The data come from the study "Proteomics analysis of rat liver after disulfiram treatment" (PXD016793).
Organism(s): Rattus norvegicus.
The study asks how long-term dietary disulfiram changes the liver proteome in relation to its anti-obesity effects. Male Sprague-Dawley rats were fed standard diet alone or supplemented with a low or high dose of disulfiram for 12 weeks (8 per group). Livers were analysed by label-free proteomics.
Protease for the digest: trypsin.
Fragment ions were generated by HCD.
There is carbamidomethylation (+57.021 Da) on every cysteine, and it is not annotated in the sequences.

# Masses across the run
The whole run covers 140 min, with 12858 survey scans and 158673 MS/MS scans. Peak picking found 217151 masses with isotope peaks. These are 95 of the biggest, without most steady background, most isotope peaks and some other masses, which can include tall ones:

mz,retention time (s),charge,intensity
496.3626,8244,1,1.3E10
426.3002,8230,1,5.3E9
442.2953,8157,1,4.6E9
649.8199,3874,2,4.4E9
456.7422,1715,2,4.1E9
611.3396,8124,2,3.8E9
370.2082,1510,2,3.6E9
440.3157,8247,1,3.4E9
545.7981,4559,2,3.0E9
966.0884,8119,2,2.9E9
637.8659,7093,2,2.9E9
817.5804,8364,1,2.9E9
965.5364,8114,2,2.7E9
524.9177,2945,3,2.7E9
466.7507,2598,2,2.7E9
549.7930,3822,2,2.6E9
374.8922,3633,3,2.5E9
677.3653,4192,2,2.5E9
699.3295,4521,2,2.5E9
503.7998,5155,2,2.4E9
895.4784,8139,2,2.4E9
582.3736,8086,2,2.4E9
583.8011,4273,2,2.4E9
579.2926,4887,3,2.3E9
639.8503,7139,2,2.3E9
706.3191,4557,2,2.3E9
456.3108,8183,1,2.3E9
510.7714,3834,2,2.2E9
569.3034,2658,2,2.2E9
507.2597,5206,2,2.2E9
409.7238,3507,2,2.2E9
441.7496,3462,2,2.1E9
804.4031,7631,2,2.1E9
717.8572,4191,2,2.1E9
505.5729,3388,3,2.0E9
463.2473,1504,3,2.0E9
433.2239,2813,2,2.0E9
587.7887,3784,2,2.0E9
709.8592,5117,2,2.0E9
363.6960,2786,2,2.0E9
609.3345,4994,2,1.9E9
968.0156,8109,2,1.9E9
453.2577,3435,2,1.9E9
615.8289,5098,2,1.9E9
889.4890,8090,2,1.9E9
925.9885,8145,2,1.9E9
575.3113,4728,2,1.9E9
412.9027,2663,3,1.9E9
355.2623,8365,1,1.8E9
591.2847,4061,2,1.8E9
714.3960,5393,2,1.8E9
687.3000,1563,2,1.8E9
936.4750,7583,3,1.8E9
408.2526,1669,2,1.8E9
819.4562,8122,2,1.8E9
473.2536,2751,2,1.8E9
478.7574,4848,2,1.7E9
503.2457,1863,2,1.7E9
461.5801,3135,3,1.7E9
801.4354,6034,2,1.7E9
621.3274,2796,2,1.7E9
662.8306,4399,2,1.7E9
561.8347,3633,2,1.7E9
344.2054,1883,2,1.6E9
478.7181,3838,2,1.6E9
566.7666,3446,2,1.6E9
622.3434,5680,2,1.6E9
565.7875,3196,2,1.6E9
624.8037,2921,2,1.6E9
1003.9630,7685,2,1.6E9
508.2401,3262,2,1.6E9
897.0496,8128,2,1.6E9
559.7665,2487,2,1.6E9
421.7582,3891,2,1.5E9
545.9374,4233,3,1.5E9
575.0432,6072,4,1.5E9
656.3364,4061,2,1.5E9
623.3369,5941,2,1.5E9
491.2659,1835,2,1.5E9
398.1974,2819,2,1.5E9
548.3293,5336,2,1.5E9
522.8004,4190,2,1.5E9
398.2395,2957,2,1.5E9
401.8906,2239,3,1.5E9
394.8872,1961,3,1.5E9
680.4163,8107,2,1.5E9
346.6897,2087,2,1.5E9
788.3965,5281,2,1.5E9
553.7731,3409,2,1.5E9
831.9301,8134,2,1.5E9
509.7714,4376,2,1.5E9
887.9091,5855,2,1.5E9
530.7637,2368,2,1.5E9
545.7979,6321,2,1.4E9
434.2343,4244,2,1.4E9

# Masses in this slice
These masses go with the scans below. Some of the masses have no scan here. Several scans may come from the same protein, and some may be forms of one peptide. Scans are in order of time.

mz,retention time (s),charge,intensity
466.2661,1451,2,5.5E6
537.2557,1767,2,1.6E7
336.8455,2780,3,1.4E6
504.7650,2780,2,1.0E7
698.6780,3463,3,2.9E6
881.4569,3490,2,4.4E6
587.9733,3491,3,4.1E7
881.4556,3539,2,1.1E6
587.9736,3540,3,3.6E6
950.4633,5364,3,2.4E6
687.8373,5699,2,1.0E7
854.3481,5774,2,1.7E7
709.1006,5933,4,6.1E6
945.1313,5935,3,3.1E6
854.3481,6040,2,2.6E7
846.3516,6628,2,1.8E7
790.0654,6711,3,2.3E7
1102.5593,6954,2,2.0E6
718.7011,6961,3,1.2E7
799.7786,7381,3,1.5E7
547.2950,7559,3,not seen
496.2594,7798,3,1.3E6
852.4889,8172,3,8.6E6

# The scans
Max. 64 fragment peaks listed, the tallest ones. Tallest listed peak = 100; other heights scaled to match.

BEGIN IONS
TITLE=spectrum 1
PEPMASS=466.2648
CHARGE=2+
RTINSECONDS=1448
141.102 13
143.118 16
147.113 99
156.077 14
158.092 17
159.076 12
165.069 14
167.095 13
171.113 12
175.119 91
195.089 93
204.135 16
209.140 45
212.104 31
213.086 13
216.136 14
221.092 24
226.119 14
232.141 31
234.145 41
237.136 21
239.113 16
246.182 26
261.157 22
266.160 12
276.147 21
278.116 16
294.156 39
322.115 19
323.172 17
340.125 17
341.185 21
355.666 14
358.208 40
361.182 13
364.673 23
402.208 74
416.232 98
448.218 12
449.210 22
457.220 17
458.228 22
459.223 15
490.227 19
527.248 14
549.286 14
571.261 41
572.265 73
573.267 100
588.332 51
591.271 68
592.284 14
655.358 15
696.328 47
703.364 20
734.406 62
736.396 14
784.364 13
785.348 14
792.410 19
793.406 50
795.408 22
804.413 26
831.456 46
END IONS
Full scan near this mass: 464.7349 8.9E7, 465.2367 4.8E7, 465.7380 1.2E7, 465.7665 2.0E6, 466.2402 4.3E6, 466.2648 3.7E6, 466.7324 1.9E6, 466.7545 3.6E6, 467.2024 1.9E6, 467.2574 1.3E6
Suggested sequence: VPGKDTVSK isolated at M+1
Certainty: 90%
Marked peaks:
147.113  y1
216.136  y2-H2O
234.145  y2
416.232  y8++
549.286  y5
734.406  y7
831.456  y8

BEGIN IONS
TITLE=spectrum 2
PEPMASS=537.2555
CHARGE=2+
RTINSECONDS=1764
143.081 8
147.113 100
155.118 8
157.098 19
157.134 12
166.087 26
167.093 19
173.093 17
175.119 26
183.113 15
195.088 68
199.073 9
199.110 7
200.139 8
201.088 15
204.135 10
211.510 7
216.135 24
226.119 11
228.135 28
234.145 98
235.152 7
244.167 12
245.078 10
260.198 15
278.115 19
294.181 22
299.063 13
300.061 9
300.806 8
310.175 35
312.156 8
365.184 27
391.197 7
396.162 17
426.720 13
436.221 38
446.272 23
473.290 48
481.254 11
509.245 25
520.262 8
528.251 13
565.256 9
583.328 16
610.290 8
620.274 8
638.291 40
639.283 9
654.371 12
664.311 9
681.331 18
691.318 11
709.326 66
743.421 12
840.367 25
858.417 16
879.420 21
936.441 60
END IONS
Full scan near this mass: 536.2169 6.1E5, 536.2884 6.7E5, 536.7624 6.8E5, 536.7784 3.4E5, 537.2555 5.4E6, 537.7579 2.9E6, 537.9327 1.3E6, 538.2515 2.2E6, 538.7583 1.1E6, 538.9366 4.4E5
Suggested sequence: HGSNLEAMSK
Certainty: 99%
Marked peaks:
147.113  y1
167.093  a2
173.093  EA-CO internal
195.088  b2
200.139  NL-CO internal
201.088  EA internal
216.135  y2-H2O
228.135  NL internal
234.145  y2
365.184  y3
396.162  b4
436.221  y4
481.254  a5
509.245  b5
528.251  p-H2O++
565.256  y5
610.290  a6
620.274  b6-H2O
638.291  b6
681.331  a7
691.318  b7-H2O
709.326  b7
840.367  b8
879.420  y8
936.441  y9

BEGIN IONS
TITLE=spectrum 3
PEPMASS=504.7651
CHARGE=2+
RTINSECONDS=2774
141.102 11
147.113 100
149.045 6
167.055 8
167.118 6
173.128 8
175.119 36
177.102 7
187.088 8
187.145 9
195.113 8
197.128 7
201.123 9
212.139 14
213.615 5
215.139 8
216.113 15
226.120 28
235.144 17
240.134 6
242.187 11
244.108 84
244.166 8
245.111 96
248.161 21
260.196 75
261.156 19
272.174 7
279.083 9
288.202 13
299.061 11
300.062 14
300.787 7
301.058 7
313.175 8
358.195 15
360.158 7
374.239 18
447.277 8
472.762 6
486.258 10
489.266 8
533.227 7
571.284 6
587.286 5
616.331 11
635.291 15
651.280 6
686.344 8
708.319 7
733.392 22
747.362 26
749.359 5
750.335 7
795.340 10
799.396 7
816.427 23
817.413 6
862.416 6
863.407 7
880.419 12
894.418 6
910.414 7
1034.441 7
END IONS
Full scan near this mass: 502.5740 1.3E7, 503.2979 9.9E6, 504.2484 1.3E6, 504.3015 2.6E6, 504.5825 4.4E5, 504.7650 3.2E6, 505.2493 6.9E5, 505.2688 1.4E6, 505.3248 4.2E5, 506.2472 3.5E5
Suggested sequence: KM[Oxidation]MLDLNK
Certainty: 95%
Not ruled out: KMM[Oxidation]LDLNK (5%)
Marked peaks under the best match:
147.113  y1
212.139  b2-CH4SO
261.156  y2
358.195  y6-H2O++
360.158  MLD internal
374.239  y3
472.762  p-CH4SO++
489.266  y4
635.291  b5
733.392  y6
816.427  y7-CH4SO
862.416  b7
863.407  y7-NH3
880.419  y7

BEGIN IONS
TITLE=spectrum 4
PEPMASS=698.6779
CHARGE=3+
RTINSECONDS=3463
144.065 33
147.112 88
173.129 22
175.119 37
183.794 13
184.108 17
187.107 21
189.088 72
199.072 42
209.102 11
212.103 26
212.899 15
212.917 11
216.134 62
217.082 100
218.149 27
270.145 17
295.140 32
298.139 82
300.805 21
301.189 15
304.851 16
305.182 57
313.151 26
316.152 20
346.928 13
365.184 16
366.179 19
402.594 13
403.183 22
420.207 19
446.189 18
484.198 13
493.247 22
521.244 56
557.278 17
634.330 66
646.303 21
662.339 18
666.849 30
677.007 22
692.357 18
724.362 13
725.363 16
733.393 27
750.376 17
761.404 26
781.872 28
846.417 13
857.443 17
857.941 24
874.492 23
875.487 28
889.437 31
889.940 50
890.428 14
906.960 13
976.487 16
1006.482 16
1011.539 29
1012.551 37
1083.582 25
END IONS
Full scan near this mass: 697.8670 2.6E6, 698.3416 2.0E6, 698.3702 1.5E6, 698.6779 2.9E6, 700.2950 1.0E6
Suggested sequence: DTVSKDN[Deamidated]GIRPSSLEQM[Oxidation]AK isolated at M+1
Certainty: 90%
Marked peaks:
147.112  y1
189.088  a2
199.072  b2-H2O
217.082  b2
218.149  y2
298.139  b3-H2O
301.189  y3-CH4SO
316.152  b3
365.184  y3
403.183  b4
446.189  SKDN[Deamidated] internal
493.247  y4
646.303  b6
666.849  y12++
677.007  p-CH4SO+++
724.362  y13++
781.872  y14++
857.443  y16-CH4SO++
857.941  y16-CH4SO++ isotope
889.437  y16++
889.940  y16++ isotope
1006.482  y9

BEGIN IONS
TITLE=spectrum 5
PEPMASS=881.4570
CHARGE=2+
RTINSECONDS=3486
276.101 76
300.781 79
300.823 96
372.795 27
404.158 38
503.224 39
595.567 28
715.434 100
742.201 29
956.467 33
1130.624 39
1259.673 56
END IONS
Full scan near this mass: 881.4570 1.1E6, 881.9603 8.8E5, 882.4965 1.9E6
Suggested sequence: M[Oxidation]QQVESSLQPETLKK
Certainty: 90%
Marked peaks:
276.101  b2
404.158  b3
503.224  b4
715.434  y6
1130.624  y10
1259.673  y11

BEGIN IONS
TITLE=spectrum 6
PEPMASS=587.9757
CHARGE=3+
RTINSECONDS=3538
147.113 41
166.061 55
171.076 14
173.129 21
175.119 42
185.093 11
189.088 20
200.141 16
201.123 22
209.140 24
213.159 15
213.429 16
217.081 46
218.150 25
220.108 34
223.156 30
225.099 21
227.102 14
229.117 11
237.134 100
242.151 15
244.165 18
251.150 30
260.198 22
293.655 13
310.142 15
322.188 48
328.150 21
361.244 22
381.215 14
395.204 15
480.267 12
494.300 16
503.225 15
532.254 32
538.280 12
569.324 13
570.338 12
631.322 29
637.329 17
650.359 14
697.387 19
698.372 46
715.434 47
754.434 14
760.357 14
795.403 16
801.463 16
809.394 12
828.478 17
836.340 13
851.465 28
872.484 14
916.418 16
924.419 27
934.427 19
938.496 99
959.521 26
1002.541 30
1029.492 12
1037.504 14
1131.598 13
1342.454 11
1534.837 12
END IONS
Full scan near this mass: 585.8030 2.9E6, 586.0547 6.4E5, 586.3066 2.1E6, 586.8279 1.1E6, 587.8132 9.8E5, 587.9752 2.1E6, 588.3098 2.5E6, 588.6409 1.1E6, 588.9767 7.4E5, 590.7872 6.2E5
Suggested sequence: KM[Oxidation]QQVESSLQPETLK
Certainty: 99%
Marked peaks:
147.113  y1
237.134  y4-NH3++
260.198  y2
310.142  PET-H2O internal
328.150  PET internal
361.244  y3
503.225  M[Oxidation]QQV internal
532.254  b4
569.324  y5-H2O
631.322  b5
697.387  y6-H2O
698.372  y6-NH3
760.357  b6
828.478  y7
916.418  b8-H2O
934.427  b8
1002.541  y9
1029.492  b9-H2O
1131.598  y10

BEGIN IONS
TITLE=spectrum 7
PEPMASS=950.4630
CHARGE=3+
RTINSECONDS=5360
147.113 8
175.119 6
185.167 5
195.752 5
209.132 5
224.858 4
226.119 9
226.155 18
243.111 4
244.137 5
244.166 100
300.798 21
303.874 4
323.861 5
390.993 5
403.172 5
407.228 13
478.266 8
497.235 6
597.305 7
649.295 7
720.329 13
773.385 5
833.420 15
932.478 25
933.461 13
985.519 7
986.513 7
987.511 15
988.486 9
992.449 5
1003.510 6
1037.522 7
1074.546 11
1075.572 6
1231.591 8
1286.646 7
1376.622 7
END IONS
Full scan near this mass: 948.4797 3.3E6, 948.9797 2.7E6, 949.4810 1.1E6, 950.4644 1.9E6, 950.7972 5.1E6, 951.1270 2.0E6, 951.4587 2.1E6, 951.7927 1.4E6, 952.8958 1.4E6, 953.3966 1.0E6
Suggested sequence: KDGGQYALVAACAAGGQGHAM[Oxidation]IVEAYPK
Certainty: 90%
Marked peaks:
147.113  y1
226.119  b2-H2O
226.155  y2-H2O
244.166  y2
407.228  y3
478.266  y4
649.295  b6
720.329  b7
833.420  b8
932.478  b9
985.519  b10-H2O
986.513  b10-NH3
1003.510  b10
1037.522  y9
1074.546  b11
1231.591  y11

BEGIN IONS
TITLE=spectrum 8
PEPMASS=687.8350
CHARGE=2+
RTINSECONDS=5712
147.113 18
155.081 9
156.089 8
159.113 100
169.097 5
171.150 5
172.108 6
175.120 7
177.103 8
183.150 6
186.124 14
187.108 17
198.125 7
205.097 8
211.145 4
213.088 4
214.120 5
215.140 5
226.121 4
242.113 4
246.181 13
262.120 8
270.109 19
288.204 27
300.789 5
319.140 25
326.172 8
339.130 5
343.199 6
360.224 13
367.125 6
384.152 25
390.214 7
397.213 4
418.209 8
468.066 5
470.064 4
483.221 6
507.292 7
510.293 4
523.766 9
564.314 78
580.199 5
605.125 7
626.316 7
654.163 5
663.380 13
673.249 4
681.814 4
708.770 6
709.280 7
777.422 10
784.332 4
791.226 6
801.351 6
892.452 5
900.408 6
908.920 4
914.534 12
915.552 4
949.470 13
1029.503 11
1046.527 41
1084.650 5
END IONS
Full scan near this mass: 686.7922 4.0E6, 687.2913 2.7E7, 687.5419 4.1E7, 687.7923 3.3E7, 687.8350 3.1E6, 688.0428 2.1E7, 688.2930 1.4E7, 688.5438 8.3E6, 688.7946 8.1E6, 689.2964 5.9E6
Suggested sequence: GYYVDWRM[Oxidation]LR
Certainty: 90%
Marked peaks:
175.120  y1
288.204  y2
384.152  b3
418.209  y3-NH3
483.221  b4
777.422  y5
784.332  b6
892.452  y6

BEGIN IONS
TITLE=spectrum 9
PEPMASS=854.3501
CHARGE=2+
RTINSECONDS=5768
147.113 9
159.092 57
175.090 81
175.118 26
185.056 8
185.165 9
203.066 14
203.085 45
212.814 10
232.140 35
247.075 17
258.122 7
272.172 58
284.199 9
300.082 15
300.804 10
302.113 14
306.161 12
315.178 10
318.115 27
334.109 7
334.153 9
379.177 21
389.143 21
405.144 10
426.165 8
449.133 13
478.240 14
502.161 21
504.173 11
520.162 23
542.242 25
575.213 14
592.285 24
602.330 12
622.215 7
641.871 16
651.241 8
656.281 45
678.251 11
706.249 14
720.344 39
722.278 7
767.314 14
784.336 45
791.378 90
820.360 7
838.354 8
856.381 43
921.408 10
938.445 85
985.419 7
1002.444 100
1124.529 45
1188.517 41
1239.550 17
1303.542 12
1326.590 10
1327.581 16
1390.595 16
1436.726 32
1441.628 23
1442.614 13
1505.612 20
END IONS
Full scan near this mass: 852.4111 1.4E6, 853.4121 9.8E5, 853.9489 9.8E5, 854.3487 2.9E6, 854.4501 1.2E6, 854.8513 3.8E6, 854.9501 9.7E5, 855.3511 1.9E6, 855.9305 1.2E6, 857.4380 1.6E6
Suggested sequence: AMDSDWFAQNYM[Oxidation]GR
Certainty: 99%
Marked peaks:
159.092  imm(W)
175.090  a2
175.118  y1
185.056  DS-H2O internal
203.066  DS internal
203.085  b2
232.140  y2
247.075  MD internal
302.113  DW internal
306.161  WF-CO internal
315.178  y3-CH4SO
318.115  b3
334.109  MDS internal
334.153  WF internal
379.177  y3
389.143  SDW internal
405.144  b4
449.133  MDSD internal
478.240  y4-CH4SO
502.161  b5-H2O
504.173  DSDW internal
520.162  b5
542.242  y4
592.285  y5-CH4SO
656.281  y5
678.251  a6
706.249  b6
720.344  y6-CH4SO
767.314  y6-NH3
784.336  y6
791.378  y7-CH4SO
838.354  y7-NH3
938.445  y8-CH4SO
985.419  y8-NH3
1002.444  y8
1124.529  y9-CH4SO
1188.517  y9
1239.550  y10-CH4SO
1303.542  y10
1326.590  y11-CH4SO
1390.595  y11
1505.612  y12

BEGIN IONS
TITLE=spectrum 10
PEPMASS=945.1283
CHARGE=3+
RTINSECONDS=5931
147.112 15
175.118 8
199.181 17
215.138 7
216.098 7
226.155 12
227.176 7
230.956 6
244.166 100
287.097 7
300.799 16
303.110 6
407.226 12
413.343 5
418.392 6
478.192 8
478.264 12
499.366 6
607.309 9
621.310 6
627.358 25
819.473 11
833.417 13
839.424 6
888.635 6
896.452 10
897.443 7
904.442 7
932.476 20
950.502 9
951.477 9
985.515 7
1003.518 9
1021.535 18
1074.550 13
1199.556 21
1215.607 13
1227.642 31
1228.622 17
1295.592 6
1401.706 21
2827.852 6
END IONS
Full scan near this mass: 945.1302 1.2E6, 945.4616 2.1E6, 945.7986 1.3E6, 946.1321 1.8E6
Relative to scan 7, this peptide measures about 16.00 Da lighter. The peaks in common include that scan's b8, b9, b10, b11, y1, y2, y3 and y4. Moved by the same mass: that scan's y9 to 1021.535, y11 to 1215.607.
Suggested sequence: KDGGQYALVAACAAGGQGHAMIVEAYPK
Certainty: 90%
Marked peaks:
147.112  y1
226.155  y2-H2O
244.166  y2
303.110  AAC internal
407.226  y3
478.264  y4
607.309  y5
819.473  y7
833.417  b8
932.476  b9
950.502  y8
985.515  b10-H2O
1003.518  b10
1021.535  y9
1074.550  b11
1215.607  y11
1295.592  b26++

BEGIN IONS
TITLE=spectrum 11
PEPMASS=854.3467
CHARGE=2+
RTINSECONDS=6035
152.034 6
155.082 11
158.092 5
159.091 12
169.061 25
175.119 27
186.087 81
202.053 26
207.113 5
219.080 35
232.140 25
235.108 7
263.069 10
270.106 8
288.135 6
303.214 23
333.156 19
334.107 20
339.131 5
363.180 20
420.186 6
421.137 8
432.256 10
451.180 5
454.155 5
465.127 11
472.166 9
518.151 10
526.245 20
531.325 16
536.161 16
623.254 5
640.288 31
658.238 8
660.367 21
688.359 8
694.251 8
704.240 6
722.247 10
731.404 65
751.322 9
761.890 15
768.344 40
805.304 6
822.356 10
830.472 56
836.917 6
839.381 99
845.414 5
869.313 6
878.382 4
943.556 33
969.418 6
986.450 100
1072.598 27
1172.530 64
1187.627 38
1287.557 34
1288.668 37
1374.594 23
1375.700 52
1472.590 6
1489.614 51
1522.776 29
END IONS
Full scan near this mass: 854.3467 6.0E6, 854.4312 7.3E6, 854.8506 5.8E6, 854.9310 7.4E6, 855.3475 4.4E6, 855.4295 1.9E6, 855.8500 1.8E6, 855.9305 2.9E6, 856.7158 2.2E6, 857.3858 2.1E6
Suggested sequence: AM[Oxidation]DSDWFAQNYMGR
Certainty: 99%
Marked peaks:
155.082  b2-CH4SO
158.092  y1-NH3
159.091  imm(W)
175.119  y1
219.080  b2
232.140  y2
263.069  M[Oxidation]D internal
270.106  b3-CH4SO
334.107  b3
363.180  y3
421.137  b4
465.127  M[Oxidation]DSD internal
472.166  b5-CH4SO
518.151  b5-H2O
526.245  y4
536.161  b5
623.254  y5-NH3
640.288  y5
694.251  a6
704.240  b6-H2O
722.247  b6
751.322  y6-NH3
768.344  y6
822.356  y7-NH3
839.381  y7
869.313  b7
969.418  y8-NH3
986.450  y8
1172.530  y9
1287.557  y10
1374.594  y11
1472.590  y12-NH3
1489.614  y12

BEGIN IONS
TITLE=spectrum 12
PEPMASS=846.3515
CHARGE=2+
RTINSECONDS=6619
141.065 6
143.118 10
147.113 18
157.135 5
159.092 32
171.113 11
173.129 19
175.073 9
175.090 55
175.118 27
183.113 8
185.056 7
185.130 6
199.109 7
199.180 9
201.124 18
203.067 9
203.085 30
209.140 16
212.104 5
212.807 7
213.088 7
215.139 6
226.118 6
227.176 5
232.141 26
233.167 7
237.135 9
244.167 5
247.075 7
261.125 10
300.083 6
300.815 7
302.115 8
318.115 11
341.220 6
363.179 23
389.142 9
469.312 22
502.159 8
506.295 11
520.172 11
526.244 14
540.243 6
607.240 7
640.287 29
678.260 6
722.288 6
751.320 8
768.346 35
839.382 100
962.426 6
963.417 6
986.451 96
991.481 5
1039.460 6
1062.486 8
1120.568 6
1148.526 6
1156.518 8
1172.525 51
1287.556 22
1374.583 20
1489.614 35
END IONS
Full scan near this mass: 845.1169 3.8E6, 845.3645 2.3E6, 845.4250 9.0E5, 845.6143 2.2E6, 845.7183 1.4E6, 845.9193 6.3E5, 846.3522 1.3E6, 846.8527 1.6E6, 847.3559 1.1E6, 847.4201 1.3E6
Relative to scan 11, the neutral mass is about 15.99 Da lighter. Recurring here: that scan's y5, y6, y7, y8, y9, y10, y11 and y12. Moved by the same mass: that scan's b2 to 203.085, b3 to 318.115, b5 to 520.172.
Suggested sequence: AMDSDWFAQNYMGR
Certainty: 99%
Marked peaks:
159.092  imm(W)
175.073  DS-CO internal
175.090  a2
175.118  y1
185.056  DS-H2O internal
203.067  DS internal
203.085  b2
232.141  y2
247.075  MD internal
302.115  DW internal
318.115  b3
363.179  y3
389.142  SDW internal
502.159  b5-H2O
520.172  b5
526.244  y4
640.287  y5
751.320  y6-NH3
768.346  y6
839.382  y7
986.451  y8
1172.525  y9
1287.556  y10
1374.583  y11
1489.614  y12

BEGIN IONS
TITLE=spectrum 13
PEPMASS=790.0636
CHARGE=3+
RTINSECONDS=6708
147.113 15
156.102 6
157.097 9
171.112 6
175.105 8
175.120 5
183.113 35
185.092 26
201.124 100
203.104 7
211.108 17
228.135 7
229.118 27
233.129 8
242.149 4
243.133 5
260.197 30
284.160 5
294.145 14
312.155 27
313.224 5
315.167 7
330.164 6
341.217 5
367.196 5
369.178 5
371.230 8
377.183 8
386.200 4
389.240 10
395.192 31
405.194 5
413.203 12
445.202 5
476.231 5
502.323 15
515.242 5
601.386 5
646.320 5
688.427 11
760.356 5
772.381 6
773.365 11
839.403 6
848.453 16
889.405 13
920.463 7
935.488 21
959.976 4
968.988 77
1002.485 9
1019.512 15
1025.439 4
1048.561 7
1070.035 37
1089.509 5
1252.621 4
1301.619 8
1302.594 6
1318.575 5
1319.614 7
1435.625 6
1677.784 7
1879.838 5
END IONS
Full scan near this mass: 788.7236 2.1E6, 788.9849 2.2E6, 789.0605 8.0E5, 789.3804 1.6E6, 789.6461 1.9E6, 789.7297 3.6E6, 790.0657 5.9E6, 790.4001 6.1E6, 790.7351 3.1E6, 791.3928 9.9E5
Suggested sequence: EVTTPYVRDEELSCSVLELK isolated at M+1
Certainty: 85%
Not ruled out: DLTTPYVRDEELSCSVLELK isolated at M+1 (10%)
Marked peaks under the best match:
147.113  y1
185.092  TT-H2O internal
201.124  a2
203.104  TT internal
211.108  b2-H2O
229.118  b2
243.133  EL internal
260.197  y2
312.155  b3-H2O
330.164  b3
371.230  y3-H2O
389.240  y3
413.203  b4-H2O
502.323  y4
601.386  y5
688.427  y6
772.381  b7-H2O
848.453  y7
920.463  y15++
935.488  y8
959.976  y16-H2O++
968.988  y16++
1019.512  y17++
1048.561  y9
1070.035  y18++
1302.594  b11-NH3
1319.614  b11

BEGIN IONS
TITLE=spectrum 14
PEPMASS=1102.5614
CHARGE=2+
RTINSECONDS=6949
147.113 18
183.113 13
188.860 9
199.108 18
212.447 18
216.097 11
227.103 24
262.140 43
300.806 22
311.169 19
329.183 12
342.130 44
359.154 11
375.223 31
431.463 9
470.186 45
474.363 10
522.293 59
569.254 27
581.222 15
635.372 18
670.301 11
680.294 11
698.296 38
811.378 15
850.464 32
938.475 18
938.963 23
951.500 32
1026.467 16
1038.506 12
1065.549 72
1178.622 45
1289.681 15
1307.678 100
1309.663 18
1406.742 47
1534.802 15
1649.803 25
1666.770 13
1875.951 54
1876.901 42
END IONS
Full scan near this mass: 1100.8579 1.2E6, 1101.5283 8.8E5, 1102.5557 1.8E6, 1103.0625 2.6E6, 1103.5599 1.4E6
Suggested sequence: LSQPEDQVEINTGSALFIDK
Certainty: 99%
Marked peaks:
147.113  y1
183.113  b2-H2O
199.108  PE-CO internal
216.097  SQ internal
227.103  PE internal
262.140  y2
311.169  b3-H2O
329.183  b3
342.130  PED internal
375.223  y3
470.186  QPED internal
522.293  y4
569.254  PEDQV internal
635.372  y5
670.301  b6
698.296  PEDQVE internal
850.464  y8
938.475  y17++
951.500  y9
1026.467  b9
1065.549  y10
1178.622  y11
1289.681  y12-H2O
1307.678  y12
1406.742  y13
1534.802  y14
1875.951  y17

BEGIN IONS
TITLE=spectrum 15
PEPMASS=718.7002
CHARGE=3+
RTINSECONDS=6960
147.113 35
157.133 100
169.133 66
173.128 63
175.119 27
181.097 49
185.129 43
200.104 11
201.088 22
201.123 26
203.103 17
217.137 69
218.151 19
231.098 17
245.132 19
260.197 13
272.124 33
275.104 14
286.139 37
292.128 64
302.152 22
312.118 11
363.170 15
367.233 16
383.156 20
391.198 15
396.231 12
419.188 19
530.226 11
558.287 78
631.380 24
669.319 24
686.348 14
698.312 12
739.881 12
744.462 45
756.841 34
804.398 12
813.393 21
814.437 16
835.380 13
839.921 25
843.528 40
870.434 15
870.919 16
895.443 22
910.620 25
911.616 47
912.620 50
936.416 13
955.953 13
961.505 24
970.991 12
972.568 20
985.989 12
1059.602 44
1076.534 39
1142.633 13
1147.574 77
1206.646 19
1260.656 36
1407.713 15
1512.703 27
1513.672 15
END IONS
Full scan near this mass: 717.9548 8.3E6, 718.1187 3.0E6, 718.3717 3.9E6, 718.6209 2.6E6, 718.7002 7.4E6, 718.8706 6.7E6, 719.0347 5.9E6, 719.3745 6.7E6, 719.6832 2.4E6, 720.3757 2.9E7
Suggested sequence: ALYQAEAFIADFKQPNEAK
Certainty: 99%
Marked peaks:
147.113  y1
157.133  a2
185.129  b2
201.123  y2-NH3
218.151  y2
272.124  AEA internal
391.198  DFK internal
558.287  y5
669.319  y6-NH3
686.348  y6
739.881  y13++
804.398  y14++
814.437  y7
839.921  y15++
895.443  b16-H2O++
961.505  y8
1076.534  y9
1147.574  y10
1260.656  y11
1407.713  y12
Likely interfering peptide: TEM[Oxidation]SEVLTEILR/2 at m/z 718.87, with y1 175.119, b2 231.098, y5 631.380, y6 744.462, y7 843.528, y8 972.568, y9 1059.602

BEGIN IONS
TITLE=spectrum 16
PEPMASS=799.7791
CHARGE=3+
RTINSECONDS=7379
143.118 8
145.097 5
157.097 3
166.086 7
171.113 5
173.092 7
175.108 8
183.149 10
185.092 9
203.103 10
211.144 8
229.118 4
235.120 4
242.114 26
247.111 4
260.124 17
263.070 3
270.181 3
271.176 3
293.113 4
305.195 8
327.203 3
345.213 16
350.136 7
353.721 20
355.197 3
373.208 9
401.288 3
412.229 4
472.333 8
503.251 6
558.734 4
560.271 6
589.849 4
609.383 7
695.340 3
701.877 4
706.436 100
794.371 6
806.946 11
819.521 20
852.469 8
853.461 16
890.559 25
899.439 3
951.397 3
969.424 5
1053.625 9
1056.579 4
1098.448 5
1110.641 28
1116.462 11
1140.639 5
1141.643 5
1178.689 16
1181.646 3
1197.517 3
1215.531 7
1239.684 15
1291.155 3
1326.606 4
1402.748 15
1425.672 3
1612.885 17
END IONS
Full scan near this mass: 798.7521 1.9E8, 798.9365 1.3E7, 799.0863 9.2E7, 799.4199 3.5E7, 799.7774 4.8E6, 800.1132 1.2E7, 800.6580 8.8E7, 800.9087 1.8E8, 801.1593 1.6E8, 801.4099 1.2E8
Suggested sequence: TAIGSFNGALSTVPVHNLGTTVIK
Certainty: 60%
Not ruled out: something unlisted (40%)
Marked peaks:
145.097  a2
173.092  b2
589.849  y11++
1056.579  y21++
1178.689  y11
Likely interfering peptide: TTGIVM[Oxidation]DSGDGVTHTVPIYEGYALPHAILR/4 at m/z 800.66, with b2 203.103, b3 260.124, b4 373.208, y3 401.288, y5 609.383, y6 706.436, y7 819.521, y8 890.559, y9 1053.625, y10 1110.641, y11 1239.684, y12 1402.748, y14 1612.885

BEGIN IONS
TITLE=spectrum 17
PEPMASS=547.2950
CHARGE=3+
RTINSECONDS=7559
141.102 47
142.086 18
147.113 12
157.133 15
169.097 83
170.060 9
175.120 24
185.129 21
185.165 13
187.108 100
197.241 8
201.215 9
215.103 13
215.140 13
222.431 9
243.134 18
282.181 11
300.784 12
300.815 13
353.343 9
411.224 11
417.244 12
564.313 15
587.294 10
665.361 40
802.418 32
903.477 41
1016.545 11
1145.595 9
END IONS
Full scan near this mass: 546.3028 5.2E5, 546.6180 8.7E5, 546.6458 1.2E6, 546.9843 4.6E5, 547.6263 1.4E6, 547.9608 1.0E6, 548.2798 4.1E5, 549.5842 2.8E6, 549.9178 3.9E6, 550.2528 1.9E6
Suggested sequence: unassigned

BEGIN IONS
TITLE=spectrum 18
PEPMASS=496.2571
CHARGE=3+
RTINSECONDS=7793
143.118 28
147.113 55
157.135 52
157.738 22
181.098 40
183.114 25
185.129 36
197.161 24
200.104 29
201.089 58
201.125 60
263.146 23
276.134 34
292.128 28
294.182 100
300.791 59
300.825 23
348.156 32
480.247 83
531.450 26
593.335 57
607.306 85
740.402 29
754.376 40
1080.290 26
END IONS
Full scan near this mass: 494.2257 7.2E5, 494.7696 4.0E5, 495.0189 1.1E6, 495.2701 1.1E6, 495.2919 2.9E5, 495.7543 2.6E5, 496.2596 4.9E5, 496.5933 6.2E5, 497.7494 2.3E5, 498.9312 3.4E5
Relative to scan 15, the neutral mass is about 667.33 Da lighter. Recurring here: scan 15's b2 and y1. Shifted by that mass: scan 15's y8 to 294.182 (y2 here), y10 to 480.247 (y4 here), y11 to 593.335 (y5 here).
Suggested sequence: ALYQAEAFIADFK
Certainty: 99%
Marked peaks:
147.113  y1
157.135  a2
185.129  b2
294.182  y2
348.156  EAF internal
480.247  y4
593.335  y5
740.402  y6

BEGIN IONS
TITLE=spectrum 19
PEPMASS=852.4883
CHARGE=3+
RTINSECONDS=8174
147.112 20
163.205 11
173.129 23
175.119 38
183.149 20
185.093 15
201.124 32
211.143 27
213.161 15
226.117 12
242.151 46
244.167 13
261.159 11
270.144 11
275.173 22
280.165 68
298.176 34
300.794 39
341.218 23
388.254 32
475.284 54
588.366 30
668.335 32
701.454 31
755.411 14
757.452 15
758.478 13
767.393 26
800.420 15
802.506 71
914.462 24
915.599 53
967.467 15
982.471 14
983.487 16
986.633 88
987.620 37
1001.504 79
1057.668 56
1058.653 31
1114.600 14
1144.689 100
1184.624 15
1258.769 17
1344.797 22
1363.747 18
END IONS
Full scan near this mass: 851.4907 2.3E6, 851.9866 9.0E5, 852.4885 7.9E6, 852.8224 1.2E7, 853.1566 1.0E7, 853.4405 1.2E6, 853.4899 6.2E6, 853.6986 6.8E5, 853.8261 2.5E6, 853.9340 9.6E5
Suggested sequence: NPDKNVVFSPLSISAALTILSLGAK
Certainty: 99%
Marked peaks:
147.112  y1
183.149  PL-CO internal
185.093  SP internal
201.124  y2-NH3
211.143  PL internal
242.151  LGA internal
275.173  y3
280.165  SPL-H2O internal
298.176  SPL internal
388.254  y4
475.284  y5
588.366  y6
668.335  b6
701.454  y7
767.393  b7
802.506  y8
914.462  b8
915.599  y9
983.487  b9-H2O
986.633  y10
1001.504  b9
1057.668  y11
1144.689  y12
1344.797  y14

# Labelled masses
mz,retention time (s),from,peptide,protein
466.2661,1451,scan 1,VPGKDTVSK isolated at M+1,Hadhb
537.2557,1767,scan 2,HGSNLEAMSK,Acat2
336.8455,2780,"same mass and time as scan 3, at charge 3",KM[Oxidation]MLDLNK (site uncertain),Hadhb
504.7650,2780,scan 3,KM[Oxidation]MLDLNK (site uncertain),Hadhb
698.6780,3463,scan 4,DTVSKDN[Deamidated]GIRPSSLEQM[Oxidation]AK isolated at M+1,Hadhb
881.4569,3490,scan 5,M[Oxidation]QQVESSLQPETLKK,Serpina3l (or a close relative)
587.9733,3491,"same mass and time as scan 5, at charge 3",M[Oxidation]QQVESSLQPETLKK,Serpina3l (or a close relative)
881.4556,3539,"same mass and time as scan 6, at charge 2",KM[Oxidation]QQVESSLQPETLK,Serpina3l (or a close relative)
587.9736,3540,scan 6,KM[Oxidation]QQVESSLQPETLK,Serpina3l (or a close relative)
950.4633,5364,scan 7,KDGGQYALVAACAAGGQGHAM[Oxidation]IVEAYPK,Hadhb
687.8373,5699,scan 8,GYYVDWRM[Oxidation]LR,Mrps14
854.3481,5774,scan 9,AMDSDWFAQNYM[Oxidation]GR,Hadhb
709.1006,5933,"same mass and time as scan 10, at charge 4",KDGGQYALVAACAAGGQGHAMIVEAYPK,Hadhb
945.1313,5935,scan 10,KDGGQYALVAACAAGGQGHAMIVEAYPK,Hadhb
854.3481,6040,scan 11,AM[Oxidation]DSDWFAQNYMGR,Hadhb
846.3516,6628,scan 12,AMDSDWFAQNYMGR,Hadhb
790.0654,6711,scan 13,EVTTPYVRDEELSCSVLELK isolated at M+1,Serpina3l (or a close relative)
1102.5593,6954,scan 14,LSQPEDQVEINTGSALFIDK,Serpina3l
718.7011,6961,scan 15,ALYQAEAFIADFKQPNEAK,Serpina3l
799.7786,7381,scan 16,TAIGSFNGALSTVPVHNLGTTVIK (uncertain),"Acat2, if the peptide is right"
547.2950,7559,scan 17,unknown,-
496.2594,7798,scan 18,ALYQAEAFIADFK,Serpina3l
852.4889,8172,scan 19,NPDKNVVFSPLSISAALTILSLGAK,Serpina3l

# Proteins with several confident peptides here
- Scans 1, 3, 4, 7, 9, 10, 11 and 12: 5 peptides of Trifunctional enzyme subunit beta, mitochondrial (Hadhb, Q60587). These scans cover residues 182-189, 270-292, 393-406 and 448-475 of its 475 residues.
- Scans 5, 6, 13, 14, 15, 18 and 19: 7 peptides of Serine protease inhibitor A3L (Serpina3l, P05544). These scans cover residues 64-88, 122-141, 155-173, 244-263 and 279-294 of its 413 residues. 3 of the peptides could also come from a close relative.